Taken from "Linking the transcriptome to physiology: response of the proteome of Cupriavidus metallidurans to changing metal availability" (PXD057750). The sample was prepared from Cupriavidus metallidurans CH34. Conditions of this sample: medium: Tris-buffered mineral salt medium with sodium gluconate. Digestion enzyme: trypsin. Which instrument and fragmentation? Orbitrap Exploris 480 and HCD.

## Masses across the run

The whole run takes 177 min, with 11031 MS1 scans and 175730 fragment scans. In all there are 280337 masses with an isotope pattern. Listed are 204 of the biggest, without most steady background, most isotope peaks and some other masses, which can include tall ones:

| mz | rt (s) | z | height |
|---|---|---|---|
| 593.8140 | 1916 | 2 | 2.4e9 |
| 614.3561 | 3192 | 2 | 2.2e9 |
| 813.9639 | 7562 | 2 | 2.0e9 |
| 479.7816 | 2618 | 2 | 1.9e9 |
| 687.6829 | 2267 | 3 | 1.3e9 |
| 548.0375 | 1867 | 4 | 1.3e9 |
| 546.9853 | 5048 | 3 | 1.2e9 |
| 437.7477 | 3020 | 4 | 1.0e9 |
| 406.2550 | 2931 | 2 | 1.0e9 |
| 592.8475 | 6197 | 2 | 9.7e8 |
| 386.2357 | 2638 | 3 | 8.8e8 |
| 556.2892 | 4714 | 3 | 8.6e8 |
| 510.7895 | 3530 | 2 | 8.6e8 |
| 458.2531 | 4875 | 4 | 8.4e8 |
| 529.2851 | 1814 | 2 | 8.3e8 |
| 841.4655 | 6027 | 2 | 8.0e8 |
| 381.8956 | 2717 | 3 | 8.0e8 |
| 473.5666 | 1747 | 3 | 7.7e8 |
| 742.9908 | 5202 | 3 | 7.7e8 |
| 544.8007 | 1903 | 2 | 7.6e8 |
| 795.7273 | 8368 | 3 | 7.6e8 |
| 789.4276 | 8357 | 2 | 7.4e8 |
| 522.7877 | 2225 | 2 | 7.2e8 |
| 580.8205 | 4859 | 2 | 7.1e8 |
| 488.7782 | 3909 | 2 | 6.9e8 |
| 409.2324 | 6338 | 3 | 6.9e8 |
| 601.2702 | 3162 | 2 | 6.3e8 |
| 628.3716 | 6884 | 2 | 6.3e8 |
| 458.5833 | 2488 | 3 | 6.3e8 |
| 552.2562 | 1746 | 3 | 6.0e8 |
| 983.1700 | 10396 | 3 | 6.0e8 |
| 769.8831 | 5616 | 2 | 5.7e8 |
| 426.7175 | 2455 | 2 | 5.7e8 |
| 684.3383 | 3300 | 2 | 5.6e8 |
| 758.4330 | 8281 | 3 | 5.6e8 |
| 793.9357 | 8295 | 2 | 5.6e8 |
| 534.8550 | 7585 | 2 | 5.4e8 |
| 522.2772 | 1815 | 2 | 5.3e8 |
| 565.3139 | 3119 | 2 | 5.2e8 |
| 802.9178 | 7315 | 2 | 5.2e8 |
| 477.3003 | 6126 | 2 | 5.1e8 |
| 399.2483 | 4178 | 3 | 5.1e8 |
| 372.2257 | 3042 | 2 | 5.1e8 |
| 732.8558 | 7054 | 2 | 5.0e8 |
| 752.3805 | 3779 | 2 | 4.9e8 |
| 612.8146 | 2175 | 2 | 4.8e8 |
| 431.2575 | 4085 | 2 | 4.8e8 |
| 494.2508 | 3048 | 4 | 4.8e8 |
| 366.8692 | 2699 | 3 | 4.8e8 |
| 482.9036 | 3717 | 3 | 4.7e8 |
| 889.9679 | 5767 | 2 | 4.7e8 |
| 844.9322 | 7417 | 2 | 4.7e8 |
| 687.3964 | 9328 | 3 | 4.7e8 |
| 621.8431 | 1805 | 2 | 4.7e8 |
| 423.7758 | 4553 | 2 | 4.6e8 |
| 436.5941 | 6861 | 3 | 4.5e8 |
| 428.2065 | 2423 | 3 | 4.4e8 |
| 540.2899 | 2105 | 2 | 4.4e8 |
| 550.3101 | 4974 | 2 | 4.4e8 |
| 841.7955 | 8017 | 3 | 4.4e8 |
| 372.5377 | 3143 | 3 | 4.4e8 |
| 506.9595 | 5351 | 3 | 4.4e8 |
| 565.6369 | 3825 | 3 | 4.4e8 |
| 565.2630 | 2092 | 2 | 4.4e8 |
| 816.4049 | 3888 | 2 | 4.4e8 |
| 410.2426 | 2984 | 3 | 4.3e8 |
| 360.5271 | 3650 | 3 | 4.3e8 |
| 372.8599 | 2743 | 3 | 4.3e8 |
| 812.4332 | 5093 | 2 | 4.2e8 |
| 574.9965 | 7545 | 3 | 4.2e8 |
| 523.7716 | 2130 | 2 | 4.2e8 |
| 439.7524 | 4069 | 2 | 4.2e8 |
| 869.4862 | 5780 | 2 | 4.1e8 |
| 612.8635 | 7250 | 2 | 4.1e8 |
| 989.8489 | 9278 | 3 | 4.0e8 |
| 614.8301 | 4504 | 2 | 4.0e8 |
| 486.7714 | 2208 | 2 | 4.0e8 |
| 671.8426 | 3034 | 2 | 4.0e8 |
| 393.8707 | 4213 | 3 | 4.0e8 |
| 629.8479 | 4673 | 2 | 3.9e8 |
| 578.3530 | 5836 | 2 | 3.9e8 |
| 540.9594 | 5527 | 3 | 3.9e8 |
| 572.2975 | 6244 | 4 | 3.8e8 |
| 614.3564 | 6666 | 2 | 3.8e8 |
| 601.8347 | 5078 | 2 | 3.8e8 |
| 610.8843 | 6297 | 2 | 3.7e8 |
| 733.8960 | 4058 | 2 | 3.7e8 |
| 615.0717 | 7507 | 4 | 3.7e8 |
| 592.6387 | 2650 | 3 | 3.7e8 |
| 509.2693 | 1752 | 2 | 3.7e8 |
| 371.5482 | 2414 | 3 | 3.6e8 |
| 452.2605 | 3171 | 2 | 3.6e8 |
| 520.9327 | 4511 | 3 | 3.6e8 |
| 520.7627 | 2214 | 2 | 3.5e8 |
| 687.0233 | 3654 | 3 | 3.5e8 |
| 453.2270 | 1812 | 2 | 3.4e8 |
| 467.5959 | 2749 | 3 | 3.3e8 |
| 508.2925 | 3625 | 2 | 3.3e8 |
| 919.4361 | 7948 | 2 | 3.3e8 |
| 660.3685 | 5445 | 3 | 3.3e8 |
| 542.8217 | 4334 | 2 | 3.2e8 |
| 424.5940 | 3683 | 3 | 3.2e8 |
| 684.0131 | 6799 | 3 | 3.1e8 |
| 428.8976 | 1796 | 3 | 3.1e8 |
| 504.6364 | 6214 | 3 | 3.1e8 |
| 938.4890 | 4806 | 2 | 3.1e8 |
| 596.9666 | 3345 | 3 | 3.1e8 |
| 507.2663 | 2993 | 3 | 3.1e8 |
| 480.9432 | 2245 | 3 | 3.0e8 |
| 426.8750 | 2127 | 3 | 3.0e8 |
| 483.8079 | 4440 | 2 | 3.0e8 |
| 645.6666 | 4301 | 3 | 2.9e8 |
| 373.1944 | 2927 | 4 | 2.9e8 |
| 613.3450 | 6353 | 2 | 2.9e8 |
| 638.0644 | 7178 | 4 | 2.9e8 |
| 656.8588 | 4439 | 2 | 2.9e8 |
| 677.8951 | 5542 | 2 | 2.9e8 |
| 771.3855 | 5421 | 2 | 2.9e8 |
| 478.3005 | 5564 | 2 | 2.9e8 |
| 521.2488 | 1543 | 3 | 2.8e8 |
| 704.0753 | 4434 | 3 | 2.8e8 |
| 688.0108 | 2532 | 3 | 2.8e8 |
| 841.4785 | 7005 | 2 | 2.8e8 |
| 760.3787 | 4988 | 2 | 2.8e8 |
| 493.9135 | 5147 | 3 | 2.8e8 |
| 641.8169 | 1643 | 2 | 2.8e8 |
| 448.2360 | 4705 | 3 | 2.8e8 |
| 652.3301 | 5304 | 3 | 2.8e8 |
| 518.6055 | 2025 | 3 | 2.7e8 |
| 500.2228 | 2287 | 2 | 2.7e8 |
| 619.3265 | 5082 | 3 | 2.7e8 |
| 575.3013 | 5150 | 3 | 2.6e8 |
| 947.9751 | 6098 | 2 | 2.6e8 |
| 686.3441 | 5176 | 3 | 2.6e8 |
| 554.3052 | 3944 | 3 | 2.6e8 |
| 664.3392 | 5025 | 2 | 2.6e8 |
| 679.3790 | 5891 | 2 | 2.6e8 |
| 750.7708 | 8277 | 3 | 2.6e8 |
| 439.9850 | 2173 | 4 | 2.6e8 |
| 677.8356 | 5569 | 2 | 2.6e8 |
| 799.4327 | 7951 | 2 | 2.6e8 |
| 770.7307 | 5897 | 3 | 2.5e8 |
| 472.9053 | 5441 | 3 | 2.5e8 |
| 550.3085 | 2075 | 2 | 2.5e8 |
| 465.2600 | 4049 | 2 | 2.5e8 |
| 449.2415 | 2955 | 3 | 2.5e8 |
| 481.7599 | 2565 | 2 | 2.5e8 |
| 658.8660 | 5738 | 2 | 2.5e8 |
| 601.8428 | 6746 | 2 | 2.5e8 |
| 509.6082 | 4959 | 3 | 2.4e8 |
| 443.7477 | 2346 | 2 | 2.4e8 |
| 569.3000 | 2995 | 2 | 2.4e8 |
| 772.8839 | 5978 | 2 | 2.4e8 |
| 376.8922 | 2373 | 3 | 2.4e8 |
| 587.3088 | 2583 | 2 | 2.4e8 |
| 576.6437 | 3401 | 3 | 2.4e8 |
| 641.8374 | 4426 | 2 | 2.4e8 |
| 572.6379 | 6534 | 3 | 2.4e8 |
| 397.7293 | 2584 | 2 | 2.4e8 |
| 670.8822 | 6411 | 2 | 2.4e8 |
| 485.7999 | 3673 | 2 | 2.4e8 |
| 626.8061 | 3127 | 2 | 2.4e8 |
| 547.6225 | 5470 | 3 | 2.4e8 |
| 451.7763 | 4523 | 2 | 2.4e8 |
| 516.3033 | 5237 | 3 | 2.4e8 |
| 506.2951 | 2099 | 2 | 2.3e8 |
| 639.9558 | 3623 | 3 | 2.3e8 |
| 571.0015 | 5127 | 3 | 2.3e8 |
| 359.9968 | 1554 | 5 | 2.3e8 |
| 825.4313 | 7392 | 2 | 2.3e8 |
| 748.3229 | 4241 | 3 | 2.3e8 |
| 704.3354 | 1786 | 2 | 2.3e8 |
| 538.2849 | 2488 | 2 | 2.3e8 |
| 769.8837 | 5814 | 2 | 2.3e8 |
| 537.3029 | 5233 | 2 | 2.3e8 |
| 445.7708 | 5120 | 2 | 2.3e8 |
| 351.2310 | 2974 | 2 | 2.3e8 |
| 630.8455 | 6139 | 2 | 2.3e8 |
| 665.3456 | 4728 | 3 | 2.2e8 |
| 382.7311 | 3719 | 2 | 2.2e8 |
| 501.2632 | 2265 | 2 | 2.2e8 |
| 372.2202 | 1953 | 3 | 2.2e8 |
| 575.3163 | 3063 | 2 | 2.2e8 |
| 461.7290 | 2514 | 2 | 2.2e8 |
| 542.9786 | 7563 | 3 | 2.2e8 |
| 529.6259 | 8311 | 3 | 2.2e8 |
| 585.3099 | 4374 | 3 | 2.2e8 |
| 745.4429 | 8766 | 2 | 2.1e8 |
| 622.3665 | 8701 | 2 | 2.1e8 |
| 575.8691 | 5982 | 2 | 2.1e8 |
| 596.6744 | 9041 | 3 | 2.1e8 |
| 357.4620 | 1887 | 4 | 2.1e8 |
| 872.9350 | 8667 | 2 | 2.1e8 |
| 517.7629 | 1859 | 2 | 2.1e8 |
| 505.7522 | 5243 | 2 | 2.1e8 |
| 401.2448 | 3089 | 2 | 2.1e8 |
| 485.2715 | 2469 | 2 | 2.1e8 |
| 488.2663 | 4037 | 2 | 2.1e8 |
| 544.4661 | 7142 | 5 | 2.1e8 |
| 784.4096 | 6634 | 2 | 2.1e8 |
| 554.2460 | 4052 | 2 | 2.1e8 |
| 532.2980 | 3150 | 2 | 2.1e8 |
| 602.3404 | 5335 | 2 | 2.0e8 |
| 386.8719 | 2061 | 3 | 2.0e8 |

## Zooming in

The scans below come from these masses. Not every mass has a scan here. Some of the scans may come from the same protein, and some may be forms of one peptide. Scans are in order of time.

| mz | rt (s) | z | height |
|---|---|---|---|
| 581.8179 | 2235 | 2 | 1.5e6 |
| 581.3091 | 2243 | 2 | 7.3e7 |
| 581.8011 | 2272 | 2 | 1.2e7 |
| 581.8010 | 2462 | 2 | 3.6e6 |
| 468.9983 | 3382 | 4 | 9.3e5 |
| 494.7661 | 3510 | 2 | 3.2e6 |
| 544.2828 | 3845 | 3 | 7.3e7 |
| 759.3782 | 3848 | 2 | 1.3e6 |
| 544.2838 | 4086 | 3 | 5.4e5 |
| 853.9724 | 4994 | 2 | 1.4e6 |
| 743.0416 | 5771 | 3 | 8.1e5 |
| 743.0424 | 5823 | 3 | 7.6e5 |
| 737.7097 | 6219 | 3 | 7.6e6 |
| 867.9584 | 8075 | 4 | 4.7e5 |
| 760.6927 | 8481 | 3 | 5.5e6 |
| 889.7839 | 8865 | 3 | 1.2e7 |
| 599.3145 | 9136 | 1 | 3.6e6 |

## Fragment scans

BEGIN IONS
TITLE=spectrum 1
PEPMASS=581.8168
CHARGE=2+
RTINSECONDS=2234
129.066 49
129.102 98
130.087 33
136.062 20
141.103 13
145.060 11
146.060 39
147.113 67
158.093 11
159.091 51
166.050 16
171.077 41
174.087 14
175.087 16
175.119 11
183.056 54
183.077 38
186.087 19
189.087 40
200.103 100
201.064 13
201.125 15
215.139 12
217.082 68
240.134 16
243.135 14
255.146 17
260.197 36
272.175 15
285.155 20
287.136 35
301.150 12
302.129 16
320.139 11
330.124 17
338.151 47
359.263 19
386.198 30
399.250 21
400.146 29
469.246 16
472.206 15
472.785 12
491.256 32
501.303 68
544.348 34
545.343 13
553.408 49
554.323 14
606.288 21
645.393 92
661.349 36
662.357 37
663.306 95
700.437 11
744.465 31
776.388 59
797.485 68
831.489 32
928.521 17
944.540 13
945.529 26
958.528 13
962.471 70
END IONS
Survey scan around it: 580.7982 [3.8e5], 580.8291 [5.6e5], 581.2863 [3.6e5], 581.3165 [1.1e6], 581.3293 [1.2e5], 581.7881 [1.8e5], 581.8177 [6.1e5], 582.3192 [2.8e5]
Top candidate: TDNSVTGQVLK via the M+1 peak
Estimated probability: 90%
Other possibilities: n/a
Source protein: ABC-type transporter, periplasmic component (Rmet_3513, Q1LHJ1)
Peak annotations: 129.10 y1-H2O; 645.39 y6; 217.08 b2; 147.11 y1; 189.09 a2; 260.20 y2; 287.14 int(TGQ); 544.35 y5; 130.09 y1-NH3; 831.49 y8; 744.47 y7; 400.15 b4-H2O; 945.53 y9; 285.16 int(GQV); 359.26 y3; 928.52 y9-NH3; 301.15 int(NSV)

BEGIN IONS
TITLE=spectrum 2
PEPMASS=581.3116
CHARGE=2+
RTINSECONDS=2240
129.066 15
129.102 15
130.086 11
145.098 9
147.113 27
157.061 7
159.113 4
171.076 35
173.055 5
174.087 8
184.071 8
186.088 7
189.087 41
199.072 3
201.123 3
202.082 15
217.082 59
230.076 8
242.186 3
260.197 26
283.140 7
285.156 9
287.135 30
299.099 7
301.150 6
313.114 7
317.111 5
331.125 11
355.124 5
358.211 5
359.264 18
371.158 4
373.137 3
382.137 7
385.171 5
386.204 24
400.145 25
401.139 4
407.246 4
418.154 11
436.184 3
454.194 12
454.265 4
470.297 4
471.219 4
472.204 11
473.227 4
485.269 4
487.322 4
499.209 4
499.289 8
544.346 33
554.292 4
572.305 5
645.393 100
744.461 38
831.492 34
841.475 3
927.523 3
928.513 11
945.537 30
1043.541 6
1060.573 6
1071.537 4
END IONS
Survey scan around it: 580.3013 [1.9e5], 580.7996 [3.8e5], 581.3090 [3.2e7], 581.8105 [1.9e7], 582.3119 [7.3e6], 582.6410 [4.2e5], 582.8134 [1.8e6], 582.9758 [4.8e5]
Top candidate: TDNSVTGQVLK
Estimated probability: 99%
Other possibilities: n/a
Source protein: ABC-type transporter, periplasmic component (Rmet_3513, Q1LHJ1)
Peak annotations: 645.39 y6; 217.08 b2; 189.09 a2; 744.46 y7; 831.49 y8; 544.35 y5; 287.14 int(TGQ); 945.54 y9; 147.11 y1; 260.20 y2; 400.15 b4-H2O; 386.20 int(VTGQ); 359.26 y3; 202.08 int(NS); 129.10 y1-H2O; 331.13 b3; 130.09 y1-NH3; 418.15 b4; 928.51 y9-NH3; 285.16 int(GQV); 174.09 int(NS-CO); 230.08 int(DN); 184.07 int(NS-H2O); 313.11 b3-H2O; 283.14 int(NSV-H2O); 299.10 int(DNS-H2O); 186.09 int(GQ); 1043.54 y10-NH3; 301.15 int(NSV); 572.31 prec-H2O++; 317.11 int(DNS); 487.32 y4; 470.30 y4-NH3; 407.25 y8-H2O++; 499.21 b5-H2O; 242.19 y2-H2O; 201.12 int(VT); 199.07 b2-H2O; 927.52 y9-H2O

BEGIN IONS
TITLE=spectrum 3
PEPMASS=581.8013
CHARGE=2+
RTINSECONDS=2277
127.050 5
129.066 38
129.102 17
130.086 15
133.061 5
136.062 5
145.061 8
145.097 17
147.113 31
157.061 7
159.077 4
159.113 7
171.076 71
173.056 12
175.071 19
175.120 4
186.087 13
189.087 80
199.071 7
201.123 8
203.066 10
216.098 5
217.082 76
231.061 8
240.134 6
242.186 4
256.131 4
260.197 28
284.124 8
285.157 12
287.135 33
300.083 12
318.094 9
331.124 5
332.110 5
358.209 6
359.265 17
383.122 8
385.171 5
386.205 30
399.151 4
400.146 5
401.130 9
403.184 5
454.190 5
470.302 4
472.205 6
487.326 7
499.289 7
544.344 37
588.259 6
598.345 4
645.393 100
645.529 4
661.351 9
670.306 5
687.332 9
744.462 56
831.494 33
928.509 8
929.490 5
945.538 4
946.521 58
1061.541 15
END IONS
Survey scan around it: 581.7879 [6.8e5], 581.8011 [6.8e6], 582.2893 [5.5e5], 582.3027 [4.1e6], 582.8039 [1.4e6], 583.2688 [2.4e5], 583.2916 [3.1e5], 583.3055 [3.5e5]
Compared with scan 2, this peptide measures about 0.98 Da heavier. Recurring here: that scan's y1, y2, y3, y4, y5, y6, y7 and y8. Shifted by that mass: scan 2's b3 to 332.11, y9 to 946.52.
Top candidate: TDN[Deamidated]SVTGQVLK
Estimated probability: 99%
Other possibilities: n/a
Source protein: ABC-type transporter, periplasmic component (Rmet_3513, Q1LHJ1)
Peak annotations: 645.39 y6; 189.09 a2; 217.08 b2; 946.52 y9; 744.46 y7; 544.34 y5; 831.49 y8; 287.14 int(TGQ); 147.11 y1; 386.21 int(VTGQ); 260.20 y2; 175.07 int(N[Deamidated]S-CO); 359.27 y3; 129.10 y1-H2O; 130.09 y1-NH3; 1061.54 y10; 186.09 int(GQ); 300.08 int(DN[Deamidated]S-H2O); 285.16 int(GQV); 203.07 int(N[Deamidated]S); 318.09 int(DN[Deamidated]S); 401.13 b4-H2O; 231.06 int(DN[Deamidated]); 201.12 int(VT); 928.51 y9-H2O; 199.07 b2-H2O; 487.33 y4; 403.18 int(N[Deamidated]SVT); 929.49 y9-NH3; 332.11 b3; 159.08 int(TG); 470.30 y4-NH3; 242.19 y2-H2O

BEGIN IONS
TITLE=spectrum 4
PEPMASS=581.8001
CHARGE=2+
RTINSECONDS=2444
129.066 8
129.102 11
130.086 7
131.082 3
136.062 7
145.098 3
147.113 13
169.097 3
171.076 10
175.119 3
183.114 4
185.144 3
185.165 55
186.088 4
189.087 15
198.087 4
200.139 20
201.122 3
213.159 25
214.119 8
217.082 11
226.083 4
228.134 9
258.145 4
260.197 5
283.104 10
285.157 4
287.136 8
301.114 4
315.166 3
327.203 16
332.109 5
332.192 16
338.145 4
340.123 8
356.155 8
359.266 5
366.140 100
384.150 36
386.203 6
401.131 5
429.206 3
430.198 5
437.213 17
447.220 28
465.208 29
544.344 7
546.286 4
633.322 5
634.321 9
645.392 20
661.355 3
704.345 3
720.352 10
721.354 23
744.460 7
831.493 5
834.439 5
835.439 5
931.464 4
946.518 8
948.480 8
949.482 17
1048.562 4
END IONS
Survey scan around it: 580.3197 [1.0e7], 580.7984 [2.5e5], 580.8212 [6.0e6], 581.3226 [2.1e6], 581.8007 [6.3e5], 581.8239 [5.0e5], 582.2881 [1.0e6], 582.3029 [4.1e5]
Same precursor as scan 3, but 3 min later. Recurring here: scan 3's y1, y2, y3, y5, y6, y7, y8 and y9.
Top candidate: TDN[Deamidated]SVTGQVLK
Estimated probability: 99%
Other possibilities: n/a
Source protein: ABC-type transporter, periplasmic component (Rmet_3513, Q1LHJ1)
Peak annotations: 645.39 y6; 189.09 a2; 147.11 y1; 217.08 b2; 129.10 y1-H2O; 946.52 y9; 130.09 y1-NH3; 544.34 y5; 744.46 y7; 332.11 b3; 260.20 y2; 401.13 b4-H2O; 359.27 y3; 831.49 y8

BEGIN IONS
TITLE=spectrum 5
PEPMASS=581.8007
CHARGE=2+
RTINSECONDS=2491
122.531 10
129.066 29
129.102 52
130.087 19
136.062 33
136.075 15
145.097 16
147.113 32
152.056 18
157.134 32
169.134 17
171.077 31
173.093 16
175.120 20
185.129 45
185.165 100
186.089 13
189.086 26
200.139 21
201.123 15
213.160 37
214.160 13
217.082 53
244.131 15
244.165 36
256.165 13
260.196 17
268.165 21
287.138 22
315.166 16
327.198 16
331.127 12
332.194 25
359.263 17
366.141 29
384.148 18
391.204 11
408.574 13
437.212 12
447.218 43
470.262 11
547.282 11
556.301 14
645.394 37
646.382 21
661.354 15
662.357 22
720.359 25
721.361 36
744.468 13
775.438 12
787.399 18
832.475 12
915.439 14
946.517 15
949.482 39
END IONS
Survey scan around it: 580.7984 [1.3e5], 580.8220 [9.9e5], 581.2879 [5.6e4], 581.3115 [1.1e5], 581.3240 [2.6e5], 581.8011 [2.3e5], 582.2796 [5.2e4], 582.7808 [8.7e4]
Top candidate: TDNSVTGQ[Deamidated]VLK
Estimated probability: 25%
Other possibilities: TDN[Deamidated]SVTGQVLK [25%]; none of these [50%]
The site of the modification is ambiguous.
Source protein: ABC-type transporter, periplasmic component (Rmet_3513, Q1LHJ1), if the peptide is right
Peak annotations for the first candidate: 217.08 b2; 129.10 y1-H2O; 147.11 y1; 189.09 a2; 646.38 y6; 130.09 y1-NH3; 260.20 y2; 359.26 y3; 946.52 y9; 832.48 y8; 331.13 b3

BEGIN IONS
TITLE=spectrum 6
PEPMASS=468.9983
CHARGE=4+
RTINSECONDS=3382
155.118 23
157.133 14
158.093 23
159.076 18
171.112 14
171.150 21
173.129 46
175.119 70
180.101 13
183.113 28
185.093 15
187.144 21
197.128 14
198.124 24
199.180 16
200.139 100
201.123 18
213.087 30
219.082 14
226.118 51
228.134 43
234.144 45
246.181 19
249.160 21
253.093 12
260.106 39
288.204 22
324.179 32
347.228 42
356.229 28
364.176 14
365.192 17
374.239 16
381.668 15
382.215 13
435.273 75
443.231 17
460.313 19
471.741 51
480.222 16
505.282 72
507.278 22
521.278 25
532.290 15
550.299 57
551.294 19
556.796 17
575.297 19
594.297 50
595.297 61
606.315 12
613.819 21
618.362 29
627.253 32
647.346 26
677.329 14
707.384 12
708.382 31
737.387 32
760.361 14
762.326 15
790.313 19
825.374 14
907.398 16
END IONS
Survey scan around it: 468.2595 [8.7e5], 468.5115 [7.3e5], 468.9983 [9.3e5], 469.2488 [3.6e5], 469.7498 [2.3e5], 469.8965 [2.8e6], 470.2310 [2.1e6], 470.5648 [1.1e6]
Top candidate: [Carbamidomethyl]-GKIYQTHGVANPDFLR
Estimated probability: 35%
Other possibilities: GK[Carbamidomethyl]IYQTHGVANPDFLR [35%]; none of these [30%]
The site of the modification is ambiguous.
Source protein: ABC-type transporter, periplasmic component (Rmet_3513, Q1LHJ1), if the peptide is right
Peak annotations for the first candidate: 435.27 y3; 175.12 y1; 550.30 y4; 226.12 b2-NH3; 471.74 b8++; 228.13 int(GVA); 324.18 b5++; 356.23 b3; 647.35 b5; 521.28 b9++; 158.09 y1-NH3; 288.20 y2; 613.82 b11++; 556.80 b10++; 365.19 int(HGVA); 443.23 b7++; 532.29 y4-H2O

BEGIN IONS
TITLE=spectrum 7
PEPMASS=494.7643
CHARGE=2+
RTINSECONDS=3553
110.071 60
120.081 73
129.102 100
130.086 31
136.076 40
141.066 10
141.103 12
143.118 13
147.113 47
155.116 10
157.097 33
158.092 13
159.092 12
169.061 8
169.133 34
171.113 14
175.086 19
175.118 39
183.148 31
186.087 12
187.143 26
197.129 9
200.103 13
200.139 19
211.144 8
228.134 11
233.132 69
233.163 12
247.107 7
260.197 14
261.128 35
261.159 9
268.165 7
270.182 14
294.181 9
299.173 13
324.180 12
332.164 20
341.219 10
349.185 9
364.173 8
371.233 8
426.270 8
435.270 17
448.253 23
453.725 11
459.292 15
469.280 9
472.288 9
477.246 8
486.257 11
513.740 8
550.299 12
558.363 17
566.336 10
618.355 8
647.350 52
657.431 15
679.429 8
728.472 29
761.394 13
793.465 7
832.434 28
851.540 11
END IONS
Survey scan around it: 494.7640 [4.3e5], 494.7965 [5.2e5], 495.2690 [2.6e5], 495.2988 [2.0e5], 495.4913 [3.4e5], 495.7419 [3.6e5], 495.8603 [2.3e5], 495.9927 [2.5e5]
Top candidate: GVANPDFLR
Estimated probability: 99%
Other possibilities: n/a
Source protein: ABC-type transporter, periplasmic component (Rmet_3513, Q1LHJ1)
Peak annotations: 129.10 a2; 120.08 imm(F); 647.35 y5; 175.12 y1; 157.10 b2; 832.43 y7; 200.14 a3; 435.27 y3; 158.09 y1-NH3; 761.39 y6; 324.18 y5++; 550.30 y4; 228.13 b3; 486.26 prec-NH3++

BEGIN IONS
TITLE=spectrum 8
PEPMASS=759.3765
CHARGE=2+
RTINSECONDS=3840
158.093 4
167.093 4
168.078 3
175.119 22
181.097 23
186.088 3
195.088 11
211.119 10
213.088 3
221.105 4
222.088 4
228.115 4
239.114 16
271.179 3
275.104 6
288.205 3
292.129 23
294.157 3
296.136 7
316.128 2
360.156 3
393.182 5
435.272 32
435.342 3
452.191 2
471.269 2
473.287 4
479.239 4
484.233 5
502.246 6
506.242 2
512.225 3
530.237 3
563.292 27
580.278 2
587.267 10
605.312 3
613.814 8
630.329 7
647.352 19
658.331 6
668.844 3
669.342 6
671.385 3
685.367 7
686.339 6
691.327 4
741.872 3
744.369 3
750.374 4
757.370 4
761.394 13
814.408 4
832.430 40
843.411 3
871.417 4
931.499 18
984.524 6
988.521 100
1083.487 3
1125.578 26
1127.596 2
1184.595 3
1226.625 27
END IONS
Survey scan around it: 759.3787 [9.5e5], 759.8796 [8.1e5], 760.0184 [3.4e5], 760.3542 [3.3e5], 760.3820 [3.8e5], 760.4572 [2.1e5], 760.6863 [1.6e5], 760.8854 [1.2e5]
Against scan 7, the neutral mass is about 529.22 Da heavier. Shared peaks include scan 7's y1, y3, y5, y6 and y7. Shifted by that mass: scan 7's b3 to 757.37 (b7 here).
Top candidate: YQTHGVANPDFLR
Estimated probability: 99%
Other possibilities: n/a
Source protein: ABC-type transporter, periplasmic component (Rmet_3513, Q1LHJ1)
Peak annotations: 988.52 y9; 832.43 y7; 435.27 y3; 563.29 y10++; 1226.63 y11; 1125.58 y10; 292.13 b2; 175.12 y1; 647.35 y5; 931.50 y8; 239.11 int(TH); 761.39 y6; 195.09 int(HG); 211.12 int(TH-CO); 587.27 b5; 613.81 y11++; 296.14 int(THG); 630.33 y5-NH3; 275.10 b2-NH3; 669.34 y12-NH3++; 393.18 b3; 871.42 b8; 757.37 b7; 814.41 y7-H2O; 750.37 prec-H2O++; 167.09 int(HG-CO); 158.09 y1-NH3; 221.11 int(TH-H2O); 288.21 y2; 668.84 y12-H2O++; 213.09 int(PD); 360.16 int(PDF); 1083.49 b10; 744.37 y6-NH3; 605.31 y11-NH3++; 271.18 y2-NH3; 512.23 b4-H2O; 530.24 b4; 186.09 int(AN); 843.41 a8; 294.16 int(HGV)

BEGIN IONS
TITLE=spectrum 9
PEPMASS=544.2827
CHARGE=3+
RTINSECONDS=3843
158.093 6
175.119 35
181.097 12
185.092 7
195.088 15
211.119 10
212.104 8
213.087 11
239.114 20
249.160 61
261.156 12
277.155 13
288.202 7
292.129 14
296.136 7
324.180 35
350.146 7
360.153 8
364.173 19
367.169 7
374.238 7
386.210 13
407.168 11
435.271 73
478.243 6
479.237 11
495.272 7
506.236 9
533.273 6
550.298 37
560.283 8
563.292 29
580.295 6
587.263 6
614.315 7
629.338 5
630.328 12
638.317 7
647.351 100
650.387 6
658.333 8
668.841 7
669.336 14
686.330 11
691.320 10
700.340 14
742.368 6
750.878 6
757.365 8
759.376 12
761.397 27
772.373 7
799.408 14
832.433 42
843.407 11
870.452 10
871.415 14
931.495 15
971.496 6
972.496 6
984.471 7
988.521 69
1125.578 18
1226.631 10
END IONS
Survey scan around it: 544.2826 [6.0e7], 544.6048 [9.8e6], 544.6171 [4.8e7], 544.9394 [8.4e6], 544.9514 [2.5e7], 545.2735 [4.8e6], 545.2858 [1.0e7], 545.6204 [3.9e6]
Against scan 8, this peptide measures about 113.09 Da heavier. The peaks in common include scan 8's y5, y6, y7, y8, y9, y10, y10++ and y11. Moved by the same mass: that scan's b5 to 700.34 (b6 here), b7 to 870.45 (b8 here).
Top candidate: IYQTHGVANPDFLR
Estimated probability: 99%
Other possibilities: n/a
Source protein: ABC-type transporter, periplasmic component (Rmet_3513, Q1LHJ1)
Peak annotations: 647.35 y5; 435.27 y3; 988.52 y9; 249.16 a2; 832.43 y7; 550.30 y4; 324.18 y5++; 175.12 y1; 563.29 y10++; 761.40 y6; 239.11 int(TH); 1125.58 y10; 195.09 int(HG); 931.50 y8; 669.34 y12-NH3++; 700.34 b6; 799.41 b7; 292.13 int(YQ); 277.16 b2; 630.33 y5-NH3; 759.38 y13++; 213.09 int(PD); 211.12 int(TH-CO); 1226.63 y11; 870.45 b8; 212.10 int(NP); 360.15 int(PDF); 288.20 y2; 185.09 int(PD-CO); 668.84 y12-H2O++; 367.17 int(QTH); 296.14 int(THG); 158.09 y1-NH3; 533.27 y4-NH3; 972.50 y9-NH3 M+1; 971.50 y9-NH3; 629.34 y5-H2O

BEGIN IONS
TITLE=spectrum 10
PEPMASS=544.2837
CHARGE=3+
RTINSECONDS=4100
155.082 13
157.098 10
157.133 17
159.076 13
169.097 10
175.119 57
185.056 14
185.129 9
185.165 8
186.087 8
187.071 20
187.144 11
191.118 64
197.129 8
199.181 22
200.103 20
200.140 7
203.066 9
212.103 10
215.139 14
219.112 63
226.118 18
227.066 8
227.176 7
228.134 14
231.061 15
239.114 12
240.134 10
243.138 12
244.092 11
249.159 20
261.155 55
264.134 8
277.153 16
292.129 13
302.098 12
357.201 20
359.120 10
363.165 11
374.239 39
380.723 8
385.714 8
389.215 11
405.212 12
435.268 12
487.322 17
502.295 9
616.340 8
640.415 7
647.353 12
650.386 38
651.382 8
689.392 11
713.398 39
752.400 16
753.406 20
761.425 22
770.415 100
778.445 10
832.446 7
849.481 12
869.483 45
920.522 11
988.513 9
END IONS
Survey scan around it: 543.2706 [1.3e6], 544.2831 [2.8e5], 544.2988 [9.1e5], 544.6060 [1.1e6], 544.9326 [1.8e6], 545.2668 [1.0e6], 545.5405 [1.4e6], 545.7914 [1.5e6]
Same precursor as scan 9, but 4 min later. Shared peaks include that scan's b2, y1, y3, y5, y7 and y9.
Top candidate: IYQTHGVANPDFLR
Estimated probability: 90%
Other possibilities: n/a
Source protein: ABC-type transporter, periplasmic component (Rmet_3513, Q1LHJ1)
Peak annotations: 175.12 y1; 249.16 a2; 277.15 b2; 435.27 y3; 405.21 b3; 647.35 y5; 988.51 y9; 832.45 y7
Looks chimeric with: DDQQGPAAAQYIINK, 3+, precursor 544.61. Ions: 231.06 b2; 261.16 y2; 359.12 b3; 374.24 y3; 487.32 y4; 650.39 y5; 778.45 y6; 849.48 y7; 920.52 y8

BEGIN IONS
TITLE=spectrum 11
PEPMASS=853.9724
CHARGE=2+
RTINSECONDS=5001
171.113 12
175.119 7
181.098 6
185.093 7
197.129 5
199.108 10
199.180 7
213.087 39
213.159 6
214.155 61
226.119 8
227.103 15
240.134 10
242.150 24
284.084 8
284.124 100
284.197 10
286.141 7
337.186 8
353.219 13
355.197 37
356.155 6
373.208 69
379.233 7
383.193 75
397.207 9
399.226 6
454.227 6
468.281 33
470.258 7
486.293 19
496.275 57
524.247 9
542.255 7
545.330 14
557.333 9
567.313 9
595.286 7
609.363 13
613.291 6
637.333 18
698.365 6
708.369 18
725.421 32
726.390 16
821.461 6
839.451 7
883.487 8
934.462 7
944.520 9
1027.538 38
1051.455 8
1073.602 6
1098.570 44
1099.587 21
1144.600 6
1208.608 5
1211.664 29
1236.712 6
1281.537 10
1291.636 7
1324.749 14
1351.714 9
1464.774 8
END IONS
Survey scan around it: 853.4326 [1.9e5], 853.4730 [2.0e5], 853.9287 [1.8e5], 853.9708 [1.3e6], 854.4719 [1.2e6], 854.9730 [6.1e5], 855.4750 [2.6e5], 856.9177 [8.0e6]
Top candidate: PDAVLIAGSGTPAALPEK
Estimated probability: 99%
Other possibilities: n/a
Source protein: ABC-type transporter, periplasmic component (Rmet_3513, Q1LHJ1)
Peak annotations: 284.12 b3; 383.19 b4; 373.21 y3; 496.28 b5; 1098.57 y12; 213.09 b2; 1027.54 y11; 355.20 y3-H2O; 468.28 y4-H2O; 725.42 y7; 1211.66 y13; 242.15 int(IAG); 486.29 y4; 227.10 int(PE); 1324.75 y14; 609.36 b6; 353.22 int(PAAL); 171.11 int(AV); 284.20 int(AVL); 240.13 int(PAA); 199.11 int(TP); 557.33 y5; 883.49 y9; 185.09 a2; 286.14 int(DAV); 213.16 int(VL); 399.23 int(DAVL); 181.10 int(TP-H2O)

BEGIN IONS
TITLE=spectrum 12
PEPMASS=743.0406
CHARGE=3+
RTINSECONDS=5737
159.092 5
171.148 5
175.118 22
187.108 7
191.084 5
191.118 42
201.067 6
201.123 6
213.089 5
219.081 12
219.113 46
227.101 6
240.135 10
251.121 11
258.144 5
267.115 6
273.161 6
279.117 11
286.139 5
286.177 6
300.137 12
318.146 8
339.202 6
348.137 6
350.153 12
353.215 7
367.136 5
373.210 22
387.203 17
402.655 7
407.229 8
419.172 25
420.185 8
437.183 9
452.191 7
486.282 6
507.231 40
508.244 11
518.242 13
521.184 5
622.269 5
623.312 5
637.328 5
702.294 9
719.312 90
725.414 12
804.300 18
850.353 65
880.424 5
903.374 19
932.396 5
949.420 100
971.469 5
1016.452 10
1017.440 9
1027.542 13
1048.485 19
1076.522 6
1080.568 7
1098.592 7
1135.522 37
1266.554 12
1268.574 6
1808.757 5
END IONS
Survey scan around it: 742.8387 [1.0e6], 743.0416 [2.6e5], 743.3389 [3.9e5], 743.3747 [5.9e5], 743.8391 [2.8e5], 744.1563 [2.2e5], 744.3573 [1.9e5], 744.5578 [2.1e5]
Relative to scan 11, this peptide measures about 520.17 Da heavier. Recurring here: scan 11's y3, y7, y11 and y12. Shifted by that mass: that scan's b3 to 804.30 (b8 here), b4 to 903.37 (b9 here), b5 to 1016.45 (b10 here).
Top candidate: MM[Oxidation]GANPDAVLIAGSGTPAALPEK
Estimated probability: 60%
Other possibilities: M[Oxidation]MGANPDAVLIAGSGTPAALPEK [30%]
The site of the modification is ambiguous.
Source protein: ABC-type transporter, periplasmic component (Rmet_3513, Q1LHJ1)
Peak annotations for the first candidate: 373.21 y3; 903.37 b9; 804.30 b8; 1027.54 y11; 725.41 y7; 1016.45 b10; 1080.57 y12-H2O; 187.11 y3++; 1098.59 y12; 258.14 y2-H2O; 521.18 b5
Looks chimeric with: AFMSVVMPDNMSR, 2+, precursor 742.84. Ions: 175.12 y1; 219.11 b2; 350.15 b3; 437.18 b4; 507.23 y4; 719.31 y6; 850.35 y7; 949.42 y8; 1048.49 y9; 1135.52 y10

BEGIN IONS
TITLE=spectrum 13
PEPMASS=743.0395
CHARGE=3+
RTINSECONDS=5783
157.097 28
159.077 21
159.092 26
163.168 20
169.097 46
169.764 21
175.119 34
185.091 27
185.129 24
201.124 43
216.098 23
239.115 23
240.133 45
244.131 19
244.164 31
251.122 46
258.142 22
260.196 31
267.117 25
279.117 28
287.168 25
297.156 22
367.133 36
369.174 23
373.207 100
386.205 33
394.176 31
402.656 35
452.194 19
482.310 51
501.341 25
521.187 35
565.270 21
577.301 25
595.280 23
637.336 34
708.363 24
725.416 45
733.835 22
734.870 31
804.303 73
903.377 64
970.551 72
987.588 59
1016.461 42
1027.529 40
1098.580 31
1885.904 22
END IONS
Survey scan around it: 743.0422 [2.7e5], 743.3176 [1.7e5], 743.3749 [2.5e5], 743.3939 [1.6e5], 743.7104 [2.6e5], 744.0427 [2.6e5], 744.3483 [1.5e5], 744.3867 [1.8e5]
Top candidate: MM[Oxidation]GANPDAVLIAGSGTPAALPEK
Estimated probability: 50%
Other possibilities: M[Oxidation]MGANPDAVLIAGSGTPAALPEK [40%]
The site of the modification is ambiguous.
Source protein: ABC-type transporter, periplasmic component (Rmet_3513, Q1LHJ1)
Peak annotations for the first candidate: 373.21 y3; 804.30 b8; 903.38 b9; 240.13 int(PAA); 725.42 y7; 1016.46 b10; 1027.53 y11; 521.19 b5; 1098.58 y12; 216.10 int(AGS); 258.14 y2-H2O

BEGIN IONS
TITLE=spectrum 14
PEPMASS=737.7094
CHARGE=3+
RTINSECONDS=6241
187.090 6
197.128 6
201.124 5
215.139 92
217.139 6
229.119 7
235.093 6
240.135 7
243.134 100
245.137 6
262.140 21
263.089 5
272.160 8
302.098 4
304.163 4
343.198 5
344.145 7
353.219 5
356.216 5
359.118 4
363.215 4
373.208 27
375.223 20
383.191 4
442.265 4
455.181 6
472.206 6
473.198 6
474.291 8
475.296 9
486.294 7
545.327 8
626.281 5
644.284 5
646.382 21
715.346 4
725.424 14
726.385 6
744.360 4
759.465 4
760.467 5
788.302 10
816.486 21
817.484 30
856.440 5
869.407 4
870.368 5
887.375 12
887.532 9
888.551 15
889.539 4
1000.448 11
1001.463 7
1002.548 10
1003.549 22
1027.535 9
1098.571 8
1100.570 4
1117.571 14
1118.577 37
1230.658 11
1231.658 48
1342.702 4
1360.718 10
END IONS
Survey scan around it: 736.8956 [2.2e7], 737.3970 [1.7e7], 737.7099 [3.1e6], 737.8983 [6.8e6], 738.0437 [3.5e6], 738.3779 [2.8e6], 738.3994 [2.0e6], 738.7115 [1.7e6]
Compared with scan 11, this peptide measures about 504.18 Da heavier. Shared peaks include that scan's y3, y4, y7, y11 and y12. Moved by the same mass: scan 11's b3 to 788.30 (b8 here), b4 to 887.38 (b9 here), b5 to 1000.45 (b10 here).
Top candidate: MMGANPDAVLIAGSGTPAALPEK
Estimated probability: 90%
Other possibilities: n/a
Source protein: ABC-type transporter, periplasmic component (Rmet_3513, Q1LHJ1)
Peak annotations: 373.21 y3; 725.42 y7; 887.38 b9; 1000.45 b10; 788.30 b8; 1027.54 y11; 1098.57 y12; 486.29 y4; 235.09 a2; 263.09 b2; 363.22 y7++; 302.10 b3-H2O
Looks chimeric with: IELDDAGITAVIDK, 2+, precursor 736.90. Ions: 243.13 b2; 262.14 y2; 356.22 b3; 375.22 y3; 474.29 y4; 545.33 y5; 646.38 y6; 759.47 y7; 816.49 y8; 1002.55 y10; 1117.57 y11; 1230.66 y12

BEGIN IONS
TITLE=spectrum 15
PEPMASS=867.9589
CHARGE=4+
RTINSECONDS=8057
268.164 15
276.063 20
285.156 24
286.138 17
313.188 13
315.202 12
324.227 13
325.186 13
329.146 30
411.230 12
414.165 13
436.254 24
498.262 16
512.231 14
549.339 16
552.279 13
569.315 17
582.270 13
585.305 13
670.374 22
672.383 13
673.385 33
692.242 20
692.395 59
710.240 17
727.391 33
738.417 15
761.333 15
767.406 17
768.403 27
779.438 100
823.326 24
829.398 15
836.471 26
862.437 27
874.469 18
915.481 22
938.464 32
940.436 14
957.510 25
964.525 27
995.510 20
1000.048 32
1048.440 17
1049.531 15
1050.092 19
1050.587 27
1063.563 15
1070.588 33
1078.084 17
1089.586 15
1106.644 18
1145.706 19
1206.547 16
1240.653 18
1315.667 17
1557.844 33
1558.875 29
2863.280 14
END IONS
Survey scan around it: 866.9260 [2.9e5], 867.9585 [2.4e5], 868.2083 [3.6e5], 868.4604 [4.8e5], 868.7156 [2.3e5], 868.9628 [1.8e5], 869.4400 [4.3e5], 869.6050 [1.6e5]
Top candidate: DC[Carbamidomethyl]EGTFLPAGPLLVAEQLPDSNPVKKPALTYK
Estimated probability: 90%
Other possibilities: n/a
Source protein: ABC-type transporter, periplasmic component (Rmet_3513, Q1LHJ1)
Peak annotations: 779.44 y14++; 692.40 y6; 1557.84 y14; 673.39 y12++; 1000.05 y18++; 329.15 int(AEQ); 964.53 y17++; 436.25 int(PAGPL); 823.33 b7; 276.06 b2; 692.24 b6-H2O; 710.24 b6; 1048.44 b10; 549.34 int(PAGPLL); 268.16 int(GPL); 324.23 int(PLL); 411.23 y3

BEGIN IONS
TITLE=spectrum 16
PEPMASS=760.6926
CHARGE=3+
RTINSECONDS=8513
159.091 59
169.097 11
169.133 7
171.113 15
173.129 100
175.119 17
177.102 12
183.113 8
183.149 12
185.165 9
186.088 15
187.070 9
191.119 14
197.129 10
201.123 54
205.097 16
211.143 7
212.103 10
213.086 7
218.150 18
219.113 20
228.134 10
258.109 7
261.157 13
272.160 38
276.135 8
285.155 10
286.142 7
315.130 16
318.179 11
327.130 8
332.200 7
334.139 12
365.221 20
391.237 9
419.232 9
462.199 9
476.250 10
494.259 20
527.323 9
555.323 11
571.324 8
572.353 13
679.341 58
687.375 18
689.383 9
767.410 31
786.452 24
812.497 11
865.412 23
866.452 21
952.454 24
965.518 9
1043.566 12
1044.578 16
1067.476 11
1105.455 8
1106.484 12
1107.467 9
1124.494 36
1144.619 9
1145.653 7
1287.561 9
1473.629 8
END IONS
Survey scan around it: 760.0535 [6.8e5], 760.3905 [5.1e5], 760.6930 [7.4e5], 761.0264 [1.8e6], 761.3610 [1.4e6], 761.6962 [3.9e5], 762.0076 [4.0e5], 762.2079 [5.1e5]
Top candidate: TVAFIGFADAYGDSWGQEFAK
Estimated probability: 99%
Other possibilities: n/a
Source protein: ABC-type transporter, periplasmic component (Rmet_3513, Q1LHJ1)
Peak annotations: 173.13 a2; 159.09 imm(W); 679.34 y6; 201.12 b2; 272.16 b3; 1124.49 y10; 952.45 y8; 865.41 y7; 219.11 int(AF); 365.22 y3; 494.26 y4; 218.15 y2; 205.10 int(GF); 315.13 int(GQE); 186.09 int(GQ); 171.11 int(VA); 191.12 int(AF-CO); 261.16 int(FI); 177.10 int(GF-CO); 1106.48 y10-H2O; 334.14 int(FAD); 318.18 int(VAF); 1067.48 y9; 476.25 y4-H2O; 391.24 a4; 1287.56 y11; 1107.47 y10-NH3; 187.07 int(AD); 419.23 b4; 462.20 int(GQEF); 276.14 int(GFA); 571.32 b6-H2O; 1473.63 y13; 183.11 y3++; 258.11 int(QE)

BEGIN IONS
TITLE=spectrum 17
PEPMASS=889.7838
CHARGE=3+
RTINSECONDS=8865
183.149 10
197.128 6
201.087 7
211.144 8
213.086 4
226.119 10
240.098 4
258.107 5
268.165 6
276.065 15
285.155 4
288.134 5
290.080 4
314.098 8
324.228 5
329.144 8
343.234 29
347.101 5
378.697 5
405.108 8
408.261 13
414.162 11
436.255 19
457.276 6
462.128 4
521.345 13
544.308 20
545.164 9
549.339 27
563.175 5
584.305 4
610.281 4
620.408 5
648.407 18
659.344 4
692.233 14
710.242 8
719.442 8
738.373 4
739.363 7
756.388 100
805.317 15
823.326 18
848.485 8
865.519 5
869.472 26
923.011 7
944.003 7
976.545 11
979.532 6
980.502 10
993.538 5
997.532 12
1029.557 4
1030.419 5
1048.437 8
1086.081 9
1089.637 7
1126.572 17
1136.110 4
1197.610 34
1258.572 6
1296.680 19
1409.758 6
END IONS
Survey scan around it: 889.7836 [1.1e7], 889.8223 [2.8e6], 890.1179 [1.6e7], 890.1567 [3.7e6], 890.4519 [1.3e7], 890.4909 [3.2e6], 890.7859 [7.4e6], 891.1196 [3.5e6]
Compared with scan 15, this peptide measures about 801.48 Da lighter. Recurring here: that scan's b2, b6, b7 and b10. Moved by the same mass, divided by the ion's charge: that scan's y14++ to 378.70 (y7++ here).
Top candidate: DC[Carbamidomethyl]EGTFLPAGPLLVAEQLPDSNPVK
Estimated probability: 99%
Other possibilities: n/a
Source protein: ABC-type transporter, periplasmic component (Rmet_3513, Q1LHJ1)
Peak annotations: 756.39 y7; 1197.61 y11; 343.23 y3; 549.34 int(PAGPLL); 869.47 y8; 544.31 y5; 1296.68 y12; 436.26 int(PAGPL); 823.33 b7; 1126.57 y10; 276.07 b2; 805.32 b7-H2O; 692.23 b6-H2O; 997.53 y9; 414.16 int(PDSN); 980.50 y9-NH3; 183.15 int(LP-CO); 226.12 int(PAG); 545.16 b5-H2O; 329.14 int(AEQ); 1048.44 b10; 710.24 b6; 405.11 b3; 211.14 int(LP); 201.09 int(AE); 739.36 y7-NH3; 923.01 y18++; 1409.76 y13; 268.17 int(GPL); 457.28 y4; 197.13 int(PV); 1258.57 b12; 563.18 b5; 1030.42 b10-H2O; 378.70 y7++; 347.10 int(C[Carbamidomethyl]EG); 324.23 int(PLL); 258.11 int(EQ); 610.28 int(PDSNPV); 290.08 int(C[Carbamidomethyl]E); 462.13 b4; 738.37 y7-H2O; 240.10 int(EQ-H2O); 213.09 int(PD)

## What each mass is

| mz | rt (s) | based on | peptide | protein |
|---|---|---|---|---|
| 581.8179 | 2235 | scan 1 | TDNSVTGQVLK via the M+1 peak | ABC-type transporter, periplasmic component (Q1LHJ1) |
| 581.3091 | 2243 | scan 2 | TDNSVTGQVLK | ABC-type transporter, periplasmic component (Q1LHJ1) |
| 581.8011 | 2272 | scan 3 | TDN[Deamidated]SVTGQVLK | ABC-type transporter, periplasmic component (Q1LHJ1) |
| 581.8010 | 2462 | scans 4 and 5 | TDN[Deamidated]SVTGQVLK | ABC-type transporter, periplasmic component (Q1LHJ1) |
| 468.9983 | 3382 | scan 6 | [Carbamidomethyl]-GKIYQTHGVANPDFLR (only a guess) | ABC-type transporter, periplasmic component (Q1LHJ1), if the peptide is right |
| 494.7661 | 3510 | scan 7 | GVANPDFLR | ABC-type transporter, periplasmic component (Q1LHJ1) |
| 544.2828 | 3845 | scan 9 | IYQTHGVANPDFLR | ABC-type transporter, periplasmic component (Q1LHJ1) |
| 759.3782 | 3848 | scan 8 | YQTHGVANPDFLR | ABC-type transporter, periplasmic component (Q1LHJ1) |
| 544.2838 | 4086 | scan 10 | IYQTHGVANPDFLR | ABC-type transporter, periplasmic component (Q1LHJ1) |
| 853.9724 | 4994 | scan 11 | PDAVLIAGSGTPAALPEK | ABC-type transporter, periplasmic component (Q1LHJ1) |
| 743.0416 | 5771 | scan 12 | MM[Oxidation]GANPDAVLIAGSGTPAALPEK (site uncertain) | ABC-type transporter, periplasmic component (Q1LHJ1) |
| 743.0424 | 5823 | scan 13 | MM[Oxidation]GANPDAVLIAGSGTPAALPEK (site uncertain) | ABC-type transporter, periplasmic component (Q1LHJ1) |
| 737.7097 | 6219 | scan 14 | MMGANPDAVLIAGSGTPAALPEK | ABC-type transporter, periplasmic component (Q1LHJ1) |
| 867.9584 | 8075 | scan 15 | DC[Carbamidomethyl]EGTFLPAGPLLVAEQLPDSNPVKKPALTYK | ABC-type transporter, periplasmic component (Q1LHJ1) |
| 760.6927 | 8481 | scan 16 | TVAFIGFADAYGDSWGQEFAK | ABC-type transporter, periplasmic component (Q1LHJ1) |
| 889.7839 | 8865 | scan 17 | DC[Carbamidomethyl]EGTFLPAGPLLVAEQLPDSNPVK | ABC-type transporter, periplasmic component (Q1LHJ1) |
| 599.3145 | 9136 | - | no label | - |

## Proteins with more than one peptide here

- Scans 1, 2, 3, 4, 7, 8, 9, 10, 11, 12, 13, 14, 15, 16 and 17: 9 peptides of ABC-type transporter, periplasmic component (Rmet_3513, Q1LHJ1). These scans cover residues 158-178, 196-229, 240-253 and 258-289 of its 382 residues. Scans 5 and 6 may belong here too.